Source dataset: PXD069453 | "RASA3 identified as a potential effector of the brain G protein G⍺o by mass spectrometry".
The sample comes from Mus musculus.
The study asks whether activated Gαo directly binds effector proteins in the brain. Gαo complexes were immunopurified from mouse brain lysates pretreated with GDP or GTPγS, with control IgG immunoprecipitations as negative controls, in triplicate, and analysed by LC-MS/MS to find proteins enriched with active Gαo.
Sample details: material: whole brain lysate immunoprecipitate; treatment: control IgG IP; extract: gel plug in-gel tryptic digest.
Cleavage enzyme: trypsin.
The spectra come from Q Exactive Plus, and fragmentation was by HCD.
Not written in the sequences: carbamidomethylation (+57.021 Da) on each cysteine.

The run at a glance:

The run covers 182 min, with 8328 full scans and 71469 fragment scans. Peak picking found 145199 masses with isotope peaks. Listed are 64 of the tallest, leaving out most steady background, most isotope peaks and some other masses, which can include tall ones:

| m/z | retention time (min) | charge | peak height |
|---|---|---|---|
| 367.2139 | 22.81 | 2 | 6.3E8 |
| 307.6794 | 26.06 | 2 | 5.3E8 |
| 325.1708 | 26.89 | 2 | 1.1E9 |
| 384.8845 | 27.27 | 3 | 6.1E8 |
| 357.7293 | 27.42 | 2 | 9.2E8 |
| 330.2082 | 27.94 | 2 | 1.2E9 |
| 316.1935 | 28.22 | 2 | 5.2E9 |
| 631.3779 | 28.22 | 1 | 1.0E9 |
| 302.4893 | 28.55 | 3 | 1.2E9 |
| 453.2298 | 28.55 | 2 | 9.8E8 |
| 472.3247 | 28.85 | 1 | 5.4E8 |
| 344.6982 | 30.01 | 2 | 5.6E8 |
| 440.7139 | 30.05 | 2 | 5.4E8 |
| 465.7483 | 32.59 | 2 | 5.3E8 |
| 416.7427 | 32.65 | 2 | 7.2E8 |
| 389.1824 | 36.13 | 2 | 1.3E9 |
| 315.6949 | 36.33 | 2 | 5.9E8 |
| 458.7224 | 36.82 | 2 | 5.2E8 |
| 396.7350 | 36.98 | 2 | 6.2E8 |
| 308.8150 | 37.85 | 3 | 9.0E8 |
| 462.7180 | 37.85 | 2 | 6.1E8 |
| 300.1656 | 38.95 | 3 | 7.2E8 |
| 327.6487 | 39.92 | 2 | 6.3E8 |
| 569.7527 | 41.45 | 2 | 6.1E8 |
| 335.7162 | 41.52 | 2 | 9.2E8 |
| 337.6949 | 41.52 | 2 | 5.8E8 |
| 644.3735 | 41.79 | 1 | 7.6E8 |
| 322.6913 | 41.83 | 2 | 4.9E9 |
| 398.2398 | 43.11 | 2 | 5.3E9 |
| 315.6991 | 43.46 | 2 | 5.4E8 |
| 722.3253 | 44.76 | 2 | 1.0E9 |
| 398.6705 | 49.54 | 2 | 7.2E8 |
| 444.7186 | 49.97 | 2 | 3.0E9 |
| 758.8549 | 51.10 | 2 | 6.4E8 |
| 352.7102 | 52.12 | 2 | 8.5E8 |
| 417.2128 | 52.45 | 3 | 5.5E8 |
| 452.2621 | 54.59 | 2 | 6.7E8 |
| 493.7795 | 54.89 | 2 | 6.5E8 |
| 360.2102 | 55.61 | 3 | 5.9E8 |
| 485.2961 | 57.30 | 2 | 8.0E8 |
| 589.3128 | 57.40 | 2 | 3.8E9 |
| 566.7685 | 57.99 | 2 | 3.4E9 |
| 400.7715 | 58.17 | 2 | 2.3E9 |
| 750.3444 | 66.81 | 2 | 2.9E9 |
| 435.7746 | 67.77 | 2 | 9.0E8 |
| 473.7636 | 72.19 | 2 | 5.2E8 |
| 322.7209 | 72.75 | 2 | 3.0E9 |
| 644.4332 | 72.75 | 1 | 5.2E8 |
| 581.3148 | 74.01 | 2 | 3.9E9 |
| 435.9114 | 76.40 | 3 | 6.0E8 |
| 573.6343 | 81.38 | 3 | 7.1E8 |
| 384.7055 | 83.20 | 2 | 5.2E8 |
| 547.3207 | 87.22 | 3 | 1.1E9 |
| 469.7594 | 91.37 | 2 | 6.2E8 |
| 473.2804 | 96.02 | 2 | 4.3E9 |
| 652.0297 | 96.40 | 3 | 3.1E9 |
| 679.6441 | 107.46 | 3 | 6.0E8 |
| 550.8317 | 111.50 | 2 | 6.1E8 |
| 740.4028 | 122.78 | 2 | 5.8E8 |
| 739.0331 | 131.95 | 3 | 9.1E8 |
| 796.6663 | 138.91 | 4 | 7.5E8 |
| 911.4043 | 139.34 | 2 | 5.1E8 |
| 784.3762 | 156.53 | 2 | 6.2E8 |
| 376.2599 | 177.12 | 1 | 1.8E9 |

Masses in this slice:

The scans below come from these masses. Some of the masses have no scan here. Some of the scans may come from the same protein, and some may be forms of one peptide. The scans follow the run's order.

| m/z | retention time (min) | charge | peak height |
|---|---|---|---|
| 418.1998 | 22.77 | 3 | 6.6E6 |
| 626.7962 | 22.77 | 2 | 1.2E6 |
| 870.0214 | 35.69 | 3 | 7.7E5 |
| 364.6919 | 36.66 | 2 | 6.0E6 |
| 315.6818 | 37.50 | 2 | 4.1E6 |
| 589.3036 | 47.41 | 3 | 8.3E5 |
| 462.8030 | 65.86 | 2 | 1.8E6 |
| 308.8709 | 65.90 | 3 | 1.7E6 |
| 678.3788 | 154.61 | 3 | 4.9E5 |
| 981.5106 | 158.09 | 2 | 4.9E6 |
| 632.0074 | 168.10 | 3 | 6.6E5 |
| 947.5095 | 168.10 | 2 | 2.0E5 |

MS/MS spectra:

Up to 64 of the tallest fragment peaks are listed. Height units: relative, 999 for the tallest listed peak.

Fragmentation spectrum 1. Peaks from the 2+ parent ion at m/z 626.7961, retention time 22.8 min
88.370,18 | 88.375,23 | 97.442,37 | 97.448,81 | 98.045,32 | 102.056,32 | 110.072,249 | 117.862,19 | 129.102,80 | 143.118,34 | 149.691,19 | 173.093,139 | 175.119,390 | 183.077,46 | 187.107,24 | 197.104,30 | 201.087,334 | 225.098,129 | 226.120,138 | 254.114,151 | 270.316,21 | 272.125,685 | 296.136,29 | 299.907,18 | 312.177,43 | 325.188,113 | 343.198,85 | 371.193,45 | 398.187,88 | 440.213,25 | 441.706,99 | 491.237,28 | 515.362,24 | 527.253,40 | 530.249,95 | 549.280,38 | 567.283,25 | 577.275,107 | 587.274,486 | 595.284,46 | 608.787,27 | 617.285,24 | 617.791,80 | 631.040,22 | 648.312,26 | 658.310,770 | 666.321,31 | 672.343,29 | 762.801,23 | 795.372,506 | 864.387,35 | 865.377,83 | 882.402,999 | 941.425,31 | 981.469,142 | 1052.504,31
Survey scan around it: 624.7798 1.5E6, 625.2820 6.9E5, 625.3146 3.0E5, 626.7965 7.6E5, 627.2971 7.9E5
Top candidate: EAAVSHAGSMHR, probability 99%
From: Nck-associated protein 1 (Nckap1, P28660)
Marked peaks:
88.370,18 <n/a> | 88.375,23 <n/a> | 97.442,37 <n/a> | 97.448,81 <n/a> | 98.045,32 <n/a> | 102.056,32 <a1> | 110.072,249 <immonium H> | 117.862,19 <n/a> | 129.102,80 <n/a> | 143.118,34 <n/a> | 149.691,19 <n/a> | 173.093,139 <a2> | 175.119,390 <y1> | 183.077,46 <b2-H2O> | 187.107,24 <int. VS> | 197.104,30 <int. SH-CO> | 201.087,334 <b2> | 225.098,129 <int. SH> | 226.120,138 <n/a> | 254.114,151 <b3-H2O> | 270.316,21 <n/a> | 272.125,685 <b3> | 296.136,29 <int. SHA> | 299.907,18 <n/a> | 312.177,43 <y2> | 325.188,113 <n/a> | 343.198,85 <a4> | 371.193,45 <b4> | 398.187,88 <y7^2+> | 440.213,25 <b5-H2O> | 441.706,99 <y8^2+> | 491.237,28 <y9^2+> | 515.362,24 <n/a> | 527.253,40 <n/a> | 530.249,95 <y4> | 549.280,38 <n/a> | 567.283,25 <n/a> | 577.275,107 <b6-H2O> | 587.274,486 <y5> | 595.284,46 <b6> | 608.787,27 <n/a> | 617.285,24 <n/a> | 617.791,80 <parent-H2O^2+> | 631.040,22 <n/a> | 648.312,26 <b7-H2O> | 658.310,770 <y6> | 666.321,31 <b7> | 672.343,29 <n/a> | 762.801,23 <n/a> | 795.372,506 <y7> | 864.387,35 <y8-H2O> | 865.377,83 <y8-NH3> | 882.402,999 <y8> | 941.425,31 <b10> | 981.469,142 <y9> | 1052.504,31 <y10>

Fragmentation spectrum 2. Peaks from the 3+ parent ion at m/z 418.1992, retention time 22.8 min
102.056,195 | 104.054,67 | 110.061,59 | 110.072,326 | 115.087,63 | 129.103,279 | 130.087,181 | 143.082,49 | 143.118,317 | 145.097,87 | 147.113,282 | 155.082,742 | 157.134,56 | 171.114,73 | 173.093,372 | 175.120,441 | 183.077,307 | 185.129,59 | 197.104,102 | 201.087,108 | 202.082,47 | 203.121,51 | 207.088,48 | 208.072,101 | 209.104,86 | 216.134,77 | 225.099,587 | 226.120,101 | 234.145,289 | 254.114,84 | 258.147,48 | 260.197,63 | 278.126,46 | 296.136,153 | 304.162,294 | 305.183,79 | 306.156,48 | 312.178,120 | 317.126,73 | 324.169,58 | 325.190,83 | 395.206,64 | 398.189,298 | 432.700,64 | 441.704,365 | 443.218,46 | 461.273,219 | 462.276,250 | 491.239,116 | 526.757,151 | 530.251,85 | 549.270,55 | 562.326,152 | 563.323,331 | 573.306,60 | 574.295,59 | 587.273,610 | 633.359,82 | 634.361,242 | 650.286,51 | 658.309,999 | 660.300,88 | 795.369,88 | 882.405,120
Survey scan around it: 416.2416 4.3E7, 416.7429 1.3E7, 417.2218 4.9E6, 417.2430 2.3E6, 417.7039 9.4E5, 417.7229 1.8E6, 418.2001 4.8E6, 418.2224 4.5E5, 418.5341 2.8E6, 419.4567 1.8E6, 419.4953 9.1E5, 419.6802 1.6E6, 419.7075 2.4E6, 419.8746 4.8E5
The same neutral mass as scan 1, at another charge and at about the same time. The peaks in common include that scan's y4, y5, y6, y7, y7^2+, y8, y8^2+ and y9^2+.
Top candidate: EAAVSHAGSMHR, probability 99%
From: Nck-associated protein 1 (Nckap1, P28660)
Marked peaks:
102.056,195 <a1> | 104.054,67 <immonium M> | 110.061,59 <n/a> | 110.072,326 <immonium H> | 115.087,63 <int. AA-CO> | 129.103,279 <n/a> | 130.087,181 <n/a> | 143.082,49 <int. AA> | 143.118,317 <int. AV-CO> | 145.097,87 <n/a> | 147.113,282 <n/a> | 155.082,742 <n/a> | 157.134,56 <n/a> | 171.114,73 <int. AV> | 173.093,372 <a2> | 175.120,441 <y1> | 183.077,307 <b2-H2O> | 185.129,59 <n/a> | 197.104,102 <int. SH-CO> | 201.087,108 <b2> | 202.082,47 <n/a> | 203.121,51 <n/a> | 207.088,48 <int. SH-H2O> | 208.072,101 <n/a> | 209.104,86 <int. HA> | 216.134,77 <n/a> | 225.099,587 <int. SH> | 226.120,101 <n/a> | 234.145,289 <n/a> | 254.114,84 <b3-H2O> | 258.147,48 <int. AVS> | 260.197,63 <n/a> | 278.126,46 <int. SHA-H2O> | 296.136,153 <int. SHA> | 304.162,294 <n/a> | 305.183,79 <n/a> | 306.156,48 <int. VSH-H2O> | 312.178,120 <y2> | 317.126,73 <n/a> | 324.169,58 <int. VSH> | 325.190,83 <n/a> | 395.206,64 <int. AVSH> | 398.189,298 <y7^2+> | 432.700,64 <y8-H2O^2+> | 441.704,365 <y8^2+> | 443.218,46 <y3> | 461.273,219 <n/a> | 462.276,250 <n/a> | 491.239,116 <y9^2+> | 526.757,151 <y10^2+> | 530.251,85 <y4> | 549.270,55 <n/a> | 562.326,152 <n/a> | 563.323,331 <n/a> | 573.306,60 <n/a> | 574.295,59 <n/a> | 587.273,610 <y5> | 633.359,82 <n/a> | 634.361,242 <n/a> | 650.286,51 <n/a> | 658.309,999 <y6> | 660.300,88 <n/a> | 795.369,88 <y7> | 882.405,120 <y8>

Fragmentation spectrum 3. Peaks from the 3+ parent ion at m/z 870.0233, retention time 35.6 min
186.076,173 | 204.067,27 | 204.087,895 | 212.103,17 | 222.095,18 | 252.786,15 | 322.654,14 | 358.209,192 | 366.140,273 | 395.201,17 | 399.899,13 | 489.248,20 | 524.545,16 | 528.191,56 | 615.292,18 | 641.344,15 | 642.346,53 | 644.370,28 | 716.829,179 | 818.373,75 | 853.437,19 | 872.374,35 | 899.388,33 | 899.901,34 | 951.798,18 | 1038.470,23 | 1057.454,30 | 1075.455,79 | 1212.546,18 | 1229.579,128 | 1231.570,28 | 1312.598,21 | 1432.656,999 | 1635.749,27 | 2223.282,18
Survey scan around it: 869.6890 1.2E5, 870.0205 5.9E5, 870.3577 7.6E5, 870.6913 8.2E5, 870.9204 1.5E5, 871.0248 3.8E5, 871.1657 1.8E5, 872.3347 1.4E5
Top candidate: not identified

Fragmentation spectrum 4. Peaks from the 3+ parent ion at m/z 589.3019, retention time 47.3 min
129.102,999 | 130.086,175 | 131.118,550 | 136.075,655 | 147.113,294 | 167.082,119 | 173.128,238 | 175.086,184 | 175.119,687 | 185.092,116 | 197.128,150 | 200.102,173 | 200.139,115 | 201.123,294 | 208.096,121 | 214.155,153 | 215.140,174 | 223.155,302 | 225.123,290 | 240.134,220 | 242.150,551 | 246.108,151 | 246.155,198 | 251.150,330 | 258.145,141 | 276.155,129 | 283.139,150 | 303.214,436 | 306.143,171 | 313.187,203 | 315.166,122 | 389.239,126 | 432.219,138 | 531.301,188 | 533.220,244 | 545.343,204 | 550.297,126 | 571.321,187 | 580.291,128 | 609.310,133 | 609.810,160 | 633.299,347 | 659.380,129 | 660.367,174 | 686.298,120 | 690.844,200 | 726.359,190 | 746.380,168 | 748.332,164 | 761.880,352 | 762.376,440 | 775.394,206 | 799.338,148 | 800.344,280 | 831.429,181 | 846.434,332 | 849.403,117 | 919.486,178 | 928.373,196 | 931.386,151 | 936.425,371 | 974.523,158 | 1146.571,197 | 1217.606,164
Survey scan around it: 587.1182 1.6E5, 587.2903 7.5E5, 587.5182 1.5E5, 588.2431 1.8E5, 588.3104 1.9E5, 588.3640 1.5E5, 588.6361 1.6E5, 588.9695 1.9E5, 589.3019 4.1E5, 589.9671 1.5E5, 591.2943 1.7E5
Top candidate: HLDIAQEQGDKVGEAR, probability 99%
From: G-protein-signaling modulator 1 (Gpsm1, Q6IR34)
Marked peaks:
129.102,999 <n/a> | 130.086,175 <n/a> | 131.118,550 <n/a> | 136.075,655 <n/a> | 147.113,294 <n/a> | 167.082,119 <n/a> | 173.128,238 <n/a> | 175.086,184 <n/a> | 175.119,687 <y1> | 185.092,116 <n/a> | 197.128,150 <n/a> | 200.102,173 <n/a> | 200.139,115 <n/a> | 201.123,294 <n/a> | 208.096,121 <n/a> | 214.155,153 <n/a> | 215.140,174 <n/a> | 223.155,302 <a2> | 225.123,290 <n/a> | 240.134,220 <b4^2+> | 242.150,551 <n/a> | 246.108,151 <n/a> | 246.155,198 <y2> | 251.150,330 <b2> | 258.145,141 <n/a> | 276.155,129 <n/a> | 283.139,150 <n/a> | 303.214,436 <n/a> | 306.143,171 <n/a> | 313.187,203 <n/a> | 315.166,122 <n/a> | 389.239,126 <n/a> | 432.219,138 <y4> | 531.301,188 <n/a> | 533.220,244 <n/a> | 545.343,204 <n/a> | 550.297,126 <b5> | 571.321,187 <n/a> | 580.291,128 <n/a> | 609.310,133 <n/a> | 609.810,160 <n/a> | 633.299,347 <n/a> | 659.380,129 <y6> | 660.367,174 <n/a> | 686.298,120 <n/a> | 690.844,200 <n/a> | 726.359,190 <n/a> | 746.380,168 <n/a> | 748.332,164 <n/a> | 761.880,352 <n/a> | 762.376,440 <n/a> | 775.394,206 <n/a> | 799.338,148 <n/a> | 800.344,280 <n/a> | 831.429,181 <y8> | 846.434,332 <n/a> | 849.403,117 <n/a> | 919.486,178 <n/a> | 928.373,196 <n/a> | 931.386,151 <n/a> | 936.425,371 <n/a> | 974.523,158 <n/a> | 1146.571,197 <n/a> | 1217.606,164 <n/a>

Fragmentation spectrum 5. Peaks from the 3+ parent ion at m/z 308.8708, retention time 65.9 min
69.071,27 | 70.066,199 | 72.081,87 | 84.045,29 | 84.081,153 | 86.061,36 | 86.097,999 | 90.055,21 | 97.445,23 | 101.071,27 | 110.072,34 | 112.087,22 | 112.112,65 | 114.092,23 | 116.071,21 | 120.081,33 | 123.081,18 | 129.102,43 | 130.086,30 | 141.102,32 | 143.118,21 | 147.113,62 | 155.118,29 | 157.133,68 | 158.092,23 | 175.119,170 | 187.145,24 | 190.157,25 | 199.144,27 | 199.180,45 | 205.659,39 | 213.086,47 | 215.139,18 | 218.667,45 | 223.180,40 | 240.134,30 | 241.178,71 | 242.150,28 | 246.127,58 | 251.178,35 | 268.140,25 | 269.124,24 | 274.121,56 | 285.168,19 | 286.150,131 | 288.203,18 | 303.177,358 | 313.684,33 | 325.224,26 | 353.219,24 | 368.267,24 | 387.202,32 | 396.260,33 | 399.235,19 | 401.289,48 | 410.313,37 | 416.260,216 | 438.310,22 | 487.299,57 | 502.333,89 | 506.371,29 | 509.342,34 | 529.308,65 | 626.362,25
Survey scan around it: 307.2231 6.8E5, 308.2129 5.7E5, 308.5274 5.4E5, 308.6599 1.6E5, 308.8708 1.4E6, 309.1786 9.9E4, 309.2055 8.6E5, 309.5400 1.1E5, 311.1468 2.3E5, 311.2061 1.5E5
Top candidate: KPVLALQR, probability 99%
From: DNA ligase 3 (Lig3, P97386)
Marked peaks:
69.071,27 <n/a> | 70.066,199 <immonium P> | 72.081,87 <immonium V> | 84.045,29 <immonium Q-NH3> | 84.081,153 <immonium K-NH3> | 86.061,36 <n/a> | 86.097,999 <immonium L/I> | 90.055,21 <n/a> | 97.445,23 <n/a> | 101.071,27 <immonium Q> | 110.072,34 <n/a> | 112.087,22 <immonium R-NH3> | 112.112,65 <n/a> | 114.092,23 <n/a> | 116.071,21 <n/a> | 120.081,33 <n/a> | 123.081,18 <n/a> | 129.102,43 <n/a> | 130.086,30 <n/a> | 141.102,32 <n/a> | 143.118,21 <n/a> | 147.113,62 <n/a> | 155.118,29 <n/a> | 157.133,68 <n/a> | 158.092,23 <y1-NH3> | 175.119,170 <y1> | 187.145,24 <n/a> | 190.157,25 <n/a> | 199.144,27 <n/a> | 199.180,45 <n/a> | 205.659,39 <n/a> | 213.086,47 <n/a> | 215.139,18 <n/a> | 218.667,45 <n/a> | 223.180,40 <n/a> | 240.134,30 <n/a> | 241.178,71 <n/a> | 242.150,28 <int. LQ> | 246.127,58 <n/a> | 251.178,35 <n/a> | 268.140,25 <n/a> | 269.124,24 <n/a> | 274.121,56 <n/a> | 285.168,19 <y2-H2O> | 286.150,131 <y2-NH3> | 288.203,18 <n/a> | 303.177,358 <y2> | 313.684,33 <n/a> | 325.224,26 <b3> | 353.219,24 <n/a> | 368.267,24 <n/a> | 387.202,32 <n/a> | 396.260,33 <n/a> | 399.235,19 <y3-NH3> | 401.289,48 <n/a> | 410.313,37 <a4> | 416.260,216 <y3> | 438.310,22 <b4> | 487.299,57 <y4> | 502.333,89 <n/a> | 506.371,29 <n/a> | 509.342,34 <b5> | 529.308,65 <n/a> | 626.362,25 <n/a>

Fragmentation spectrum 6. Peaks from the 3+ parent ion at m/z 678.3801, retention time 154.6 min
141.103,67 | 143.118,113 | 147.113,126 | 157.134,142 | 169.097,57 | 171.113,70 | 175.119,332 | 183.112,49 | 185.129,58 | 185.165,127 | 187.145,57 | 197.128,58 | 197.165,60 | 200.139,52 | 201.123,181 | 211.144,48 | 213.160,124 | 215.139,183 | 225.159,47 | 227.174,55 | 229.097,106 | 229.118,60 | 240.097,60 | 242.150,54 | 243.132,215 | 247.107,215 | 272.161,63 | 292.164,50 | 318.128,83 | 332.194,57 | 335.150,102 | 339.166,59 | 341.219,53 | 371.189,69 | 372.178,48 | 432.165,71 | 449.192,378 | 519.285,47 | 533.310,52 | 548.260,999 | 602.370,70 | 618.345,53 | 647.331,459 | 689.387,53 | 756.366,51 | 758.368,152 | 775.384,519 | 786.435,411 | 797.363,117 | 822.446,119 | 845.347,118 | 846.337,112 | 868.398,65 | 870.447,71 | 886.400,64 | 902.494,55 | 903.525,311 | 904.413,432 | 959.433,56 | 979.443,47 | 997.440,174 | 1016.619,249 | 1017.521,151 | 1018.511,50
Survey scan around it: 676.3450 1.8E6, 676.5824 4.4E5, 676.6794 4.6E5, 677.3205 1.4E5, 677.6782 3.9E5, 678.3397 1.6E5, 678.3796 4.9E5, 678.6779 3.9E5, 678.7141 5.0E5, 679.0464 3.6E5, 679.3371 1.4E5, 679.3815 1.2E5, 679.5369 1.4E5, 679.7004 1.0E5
Top candidate: YKQIVLTGILEQVVNCR, probability 99%
From: Vacuolar protein sorting-associated protein 35 (Vps35, Q9EQH3)
Marked peaks:
141.103,67 <n/a> | 143.118,113 <int. GI-CO> | 147.113,126 <n/a> | 157.134,142 <n/a> | 169.097,57 <n/a> | 171.113,70 <int. GI> | 175.119,332 <y1> | 183.112,49 <n/a> | 185.129,58 <n/a> | 185.165,127 <int. IV-CO> | 187.145,57 <int. LT-CO> | 197.128,58 <int. LT-H2O> | 197.165,60 <n/a> | 200.139,52 <n/a> | 201.123,181 <n/a> | 211.144,48 <n/a> | 213.160,124 <int. IV> | 215.139,183 <int. LT> | 225.159,47 <n/a> | 227.174,55 <int. IL> | 229.097,106 <n/a> | 229.118,60 <n/a> | 240.097,60 <n/a> | 242.150,54 <int. QI> | 243.132,215 <int. LE> | 247.107,215 <n/a> | 272.161,63 <int. LTG> | 292.164,50 <b2> | 318.128,83 <y2-NH3> | 332.194,57 <n/a> | 335.150,102 <y2> | 339.166,59 <n/a> | 341.219,53 <int. QIV> | 371.189,69 <int. LEQ> | 372.178,48 <n/a> | 432.165,71 <y3-NH3> | 449.192,378 <y3> | 519.285,47 <n/a> | 533.310,52 <b4> | 548.260,999 <y4> | 602.370,70 <n/a> | 618.345,53 <n/a> | 647.331,459 <y5> | 689.387,53 <n/a> | 756.366,51 <n/a> | 758.368,152 <y6-NH3> | 775.384,519 <y6> | 786.435,411 <n/a> | 797.363,117 <n/a> | 822.446,119 <n/a> | 845.347,118 <n/a> | 846.337,112 <n/a> | 868.398,65 <n/a> | 870.447,71 <n/a> | 886.400,64 <n/a> | 902.494,55 <n/a> | 903.525,311 <b8> | 904.413,432 <y7> | 959.433,56 <n/a> | 979.443,47 <n/a> | 997.440,174 <n/a> | 1016.619,249 <b9> | 1017.521,151 <y8> | 1018.511,50 <n/a>

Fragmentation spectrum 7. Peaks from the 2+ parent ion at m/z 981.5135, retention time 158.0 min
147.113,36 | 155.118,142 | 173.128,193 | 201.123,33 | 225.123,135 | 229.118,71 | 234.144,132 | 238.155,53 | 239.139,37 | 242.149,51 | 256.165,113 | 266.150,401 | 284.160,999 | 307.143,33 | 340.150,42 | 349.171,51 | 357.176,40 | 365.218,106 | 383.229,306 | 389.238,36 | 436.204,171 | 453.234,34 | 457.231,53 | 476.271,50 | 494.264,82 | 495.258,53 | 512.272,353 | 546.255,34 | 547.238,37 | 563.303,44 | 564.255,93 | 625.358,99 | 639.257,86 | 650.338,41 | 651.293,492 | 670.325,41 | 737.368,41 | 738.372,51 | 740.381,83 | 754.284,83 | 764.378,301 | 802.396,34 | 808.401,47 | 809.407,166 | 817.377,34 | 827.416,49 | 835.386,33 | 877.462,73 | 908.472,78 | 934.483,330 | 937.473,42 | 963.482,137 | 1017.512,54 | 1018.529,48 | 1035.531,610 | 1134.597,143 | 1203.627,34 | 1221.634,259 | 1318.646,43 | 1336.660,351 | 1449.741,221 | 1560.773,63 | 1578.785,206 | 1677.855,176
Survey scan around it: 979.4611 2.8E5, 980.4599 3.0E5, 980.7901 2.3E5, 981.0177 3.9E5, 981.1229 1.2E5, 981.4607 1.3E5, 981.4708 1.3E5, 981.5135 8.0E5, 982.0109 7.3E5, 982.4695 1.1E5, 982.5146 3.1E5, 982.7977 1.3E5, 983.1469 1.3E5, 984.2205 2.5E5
Top candidate: VPSVLTSHSSKM(+15.99)EAGISSK with an M+1 precursor, probability 35%
From: Uncharacterized protein (Il1bos, Q8C678), if the peptide is right
Marked peaks:
147.113,36 <y1> | 155.118,142 <n/a> | 173.128,193 <int. IS-CO> | 201.123,33 <int. IS> | 225.123,135 <n/a> | 229.118,71 <n/a> | 234.144,132 <y2> | 238.155,53 <n/a> | 239.139,37 <n/a> | 242.149,51 <int. AGI> | 256.165,113 <a3> | 266.150,401 <b3-H2O> | 284.160,999 <b3> | 307.143,33 <n/a> | 340.150,42 <n/a> | 349.171,51 <n/a> | 357.176,40 <n/a> | 365.218,106 <b4-H2O> | 383.229,306 <b4> | 389.238,36 <n/a> | 436.204,171 <n/a> | 453.234,34 <n/a> | 457.231,53 <n/a> | 476.271,50 <n/a> | 494.264,82 <n/a> | 495.258,53 <n/a> | 512.272,353 <n/a> | 546.255,34 <n/a> | 547.238,37 <n/a> | 563.303,44 <n/a> | 564.255,93 <n/a> | 625.358,99 <n/a> | 639.257,86 <n/a> | 650.338,41 <n/a> | 651.293,492 <n/a> | 670.325,41 <n/a> | 737.368,41 <n/a> | 738.372,51 <n/a> | 740.381,83 <n/a> | 754.284,83 <n/a> | 764.378,301 <b15^2+> | 802.396,34 <n/a> | 808.401,47 <n/a> | 809.407,166 <n/a> | 817.377,34 <n/a> | 827.416,49 <n/a> | 835.386,33 <n/a> | 877.462,73 <n/a> | 908.472,78 <n/a> | 934.483,330 <n/a> | 937.473,42 <n/a> | 963.482,137 <n/a> | 1017.512,54 <n/a> | 1018.529,48 <n/a> | 1035.531,610 <n/a> | 1134.597,143 <n/a> | 1203.627,34 <n/a> | 1221.634,259 <n/a> | 1318.646,43 <n/a> | 1336.660,351 <n/a> | 1449.741,221 <n/a> | 1560.773,63 <y15-H2O> | 1578.785,206 <y15> | 1677.855,176 <y16>

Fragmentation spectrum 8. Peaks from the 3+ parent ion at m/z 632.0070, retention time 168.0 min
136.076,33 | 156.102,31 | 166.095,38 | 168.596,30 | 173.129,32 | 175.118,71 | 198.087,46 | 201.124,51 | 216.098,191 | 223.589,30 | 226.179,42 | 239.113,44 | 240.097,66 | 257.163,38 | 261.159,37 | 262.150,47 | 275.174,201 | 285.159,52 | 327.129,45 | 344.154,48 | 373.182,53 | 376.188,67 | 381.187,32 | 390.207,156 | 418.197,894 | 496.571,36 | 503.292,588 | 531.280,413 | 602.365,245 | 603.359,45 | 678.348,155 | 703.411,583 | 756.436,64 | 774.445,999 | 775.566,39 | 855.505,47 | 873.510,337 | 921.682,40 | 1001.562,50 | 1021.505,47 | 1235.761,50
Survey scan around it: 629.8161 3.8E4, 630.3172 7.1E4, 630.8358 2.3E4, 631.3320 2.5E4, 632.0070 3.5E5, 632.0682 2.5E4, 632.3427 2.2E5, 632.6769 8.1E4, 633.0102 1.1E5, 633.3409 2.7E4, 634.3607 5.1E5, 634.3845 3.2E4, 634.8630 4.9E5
Top candidate: (+42.01)-LFDIFSQQVATVIQSR, probability 90%
From: Vacuolar protein sorting-associated protein 35 (Vps35, Q9EQH3)
Marked peaks:
136.076,33 <n/a> | 156.102,31 <b1> | 166.095,38 <n/a> | 168.596,30 <n/a> | 173.129,32 <int. TV-CO> | 175.118,71 <y1> | 198.087,46 <int. SQ-H2O> | 201.124,51 <int. TV> | 216.098,191 <int. SQ> | 223.589,30 <n/a> | 226.179,42 <n/a> | 239.113,44 <n/a> | 240.097,66 <n/a> | 257.163,38 <n/a> | 261.159,37 <int. IF> | 262.150,47 <y2> | 275.174,201 <a2> | 285.159,52 <b2-H2O> | 327.129,45 <n/a> | 344.154,48 <int. SQQ> | 373.182,53 <y3-NH3> | 376.188,67 <int. FDI> | 381.187,32 <n/a> | 390.207,156 <y3> | 418.197,894 <b3> | 496.571,36 <n/a> | 503.292,588 <y4> | 531.280,413 <b4> | 602.365,245 <y5> | 603.359,45 <n/a> | 678.348,155 <b5> | 703.411,583 <y6> | 756.436,64 <y7-H2O> | 774.445,999 <y7> | 775.566,39 <n/a> | 855.505,47 <y8-H2O> | 873.510,337 <y8> | 921.682,40 <n/a> | 1001.562,50 <y9> | 1021.505,47 <b8> | 1235.761,50 <n/a>

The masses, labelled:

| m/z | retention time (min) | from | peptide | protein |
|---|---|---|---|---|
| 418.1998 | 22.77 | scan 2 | EAAVSHAGSMHR | Nckap1 |
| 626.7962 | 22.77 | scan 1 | EAAVSHAGSMHR | Nckap1 |
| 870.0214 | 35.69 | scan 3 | unassigned | - |
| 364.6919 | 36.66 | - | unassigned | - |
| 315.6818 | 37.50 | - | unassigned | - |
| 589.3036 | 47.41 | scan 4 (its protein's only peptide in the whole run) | HLDIAQEQGDKVGEAR | Gpsm1 (rests on one peptide) |
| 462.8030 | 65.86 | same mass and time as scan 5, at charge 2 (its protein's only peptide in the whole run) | KPVLALQR | Lig3 (rests on one peptide) |
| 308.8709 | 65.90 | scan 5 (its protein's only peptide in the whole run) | KPVLALQR | Lig3 (rests on one peptide) |
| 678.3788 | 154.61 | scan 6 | YKQIVLTGILEQVVNCR | Vps35 |
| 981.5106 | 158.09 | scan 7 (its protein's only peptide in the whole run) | VPSVLTSHSSKM(+15.99)EAGISSK with an M+1 precursor (only a guess) | Il1bos, if the peptide is right (rests on one peptide) |
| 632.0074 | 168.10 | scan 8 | (+42.01)-LFDIFSQQVATVIQSR | Vps35 |
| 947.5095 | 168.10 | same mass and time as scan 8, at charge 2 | (+42.01)-LFDIFSQQVATVIQSR | Vps35 |

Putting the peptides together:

- Scans 6 and 8: 2 peptides of Vacuolar protein sorting-associated protein 35 (Vps35, Q9EQH3). These scans cover residues 238-254 and 324-339 of its 796 residues.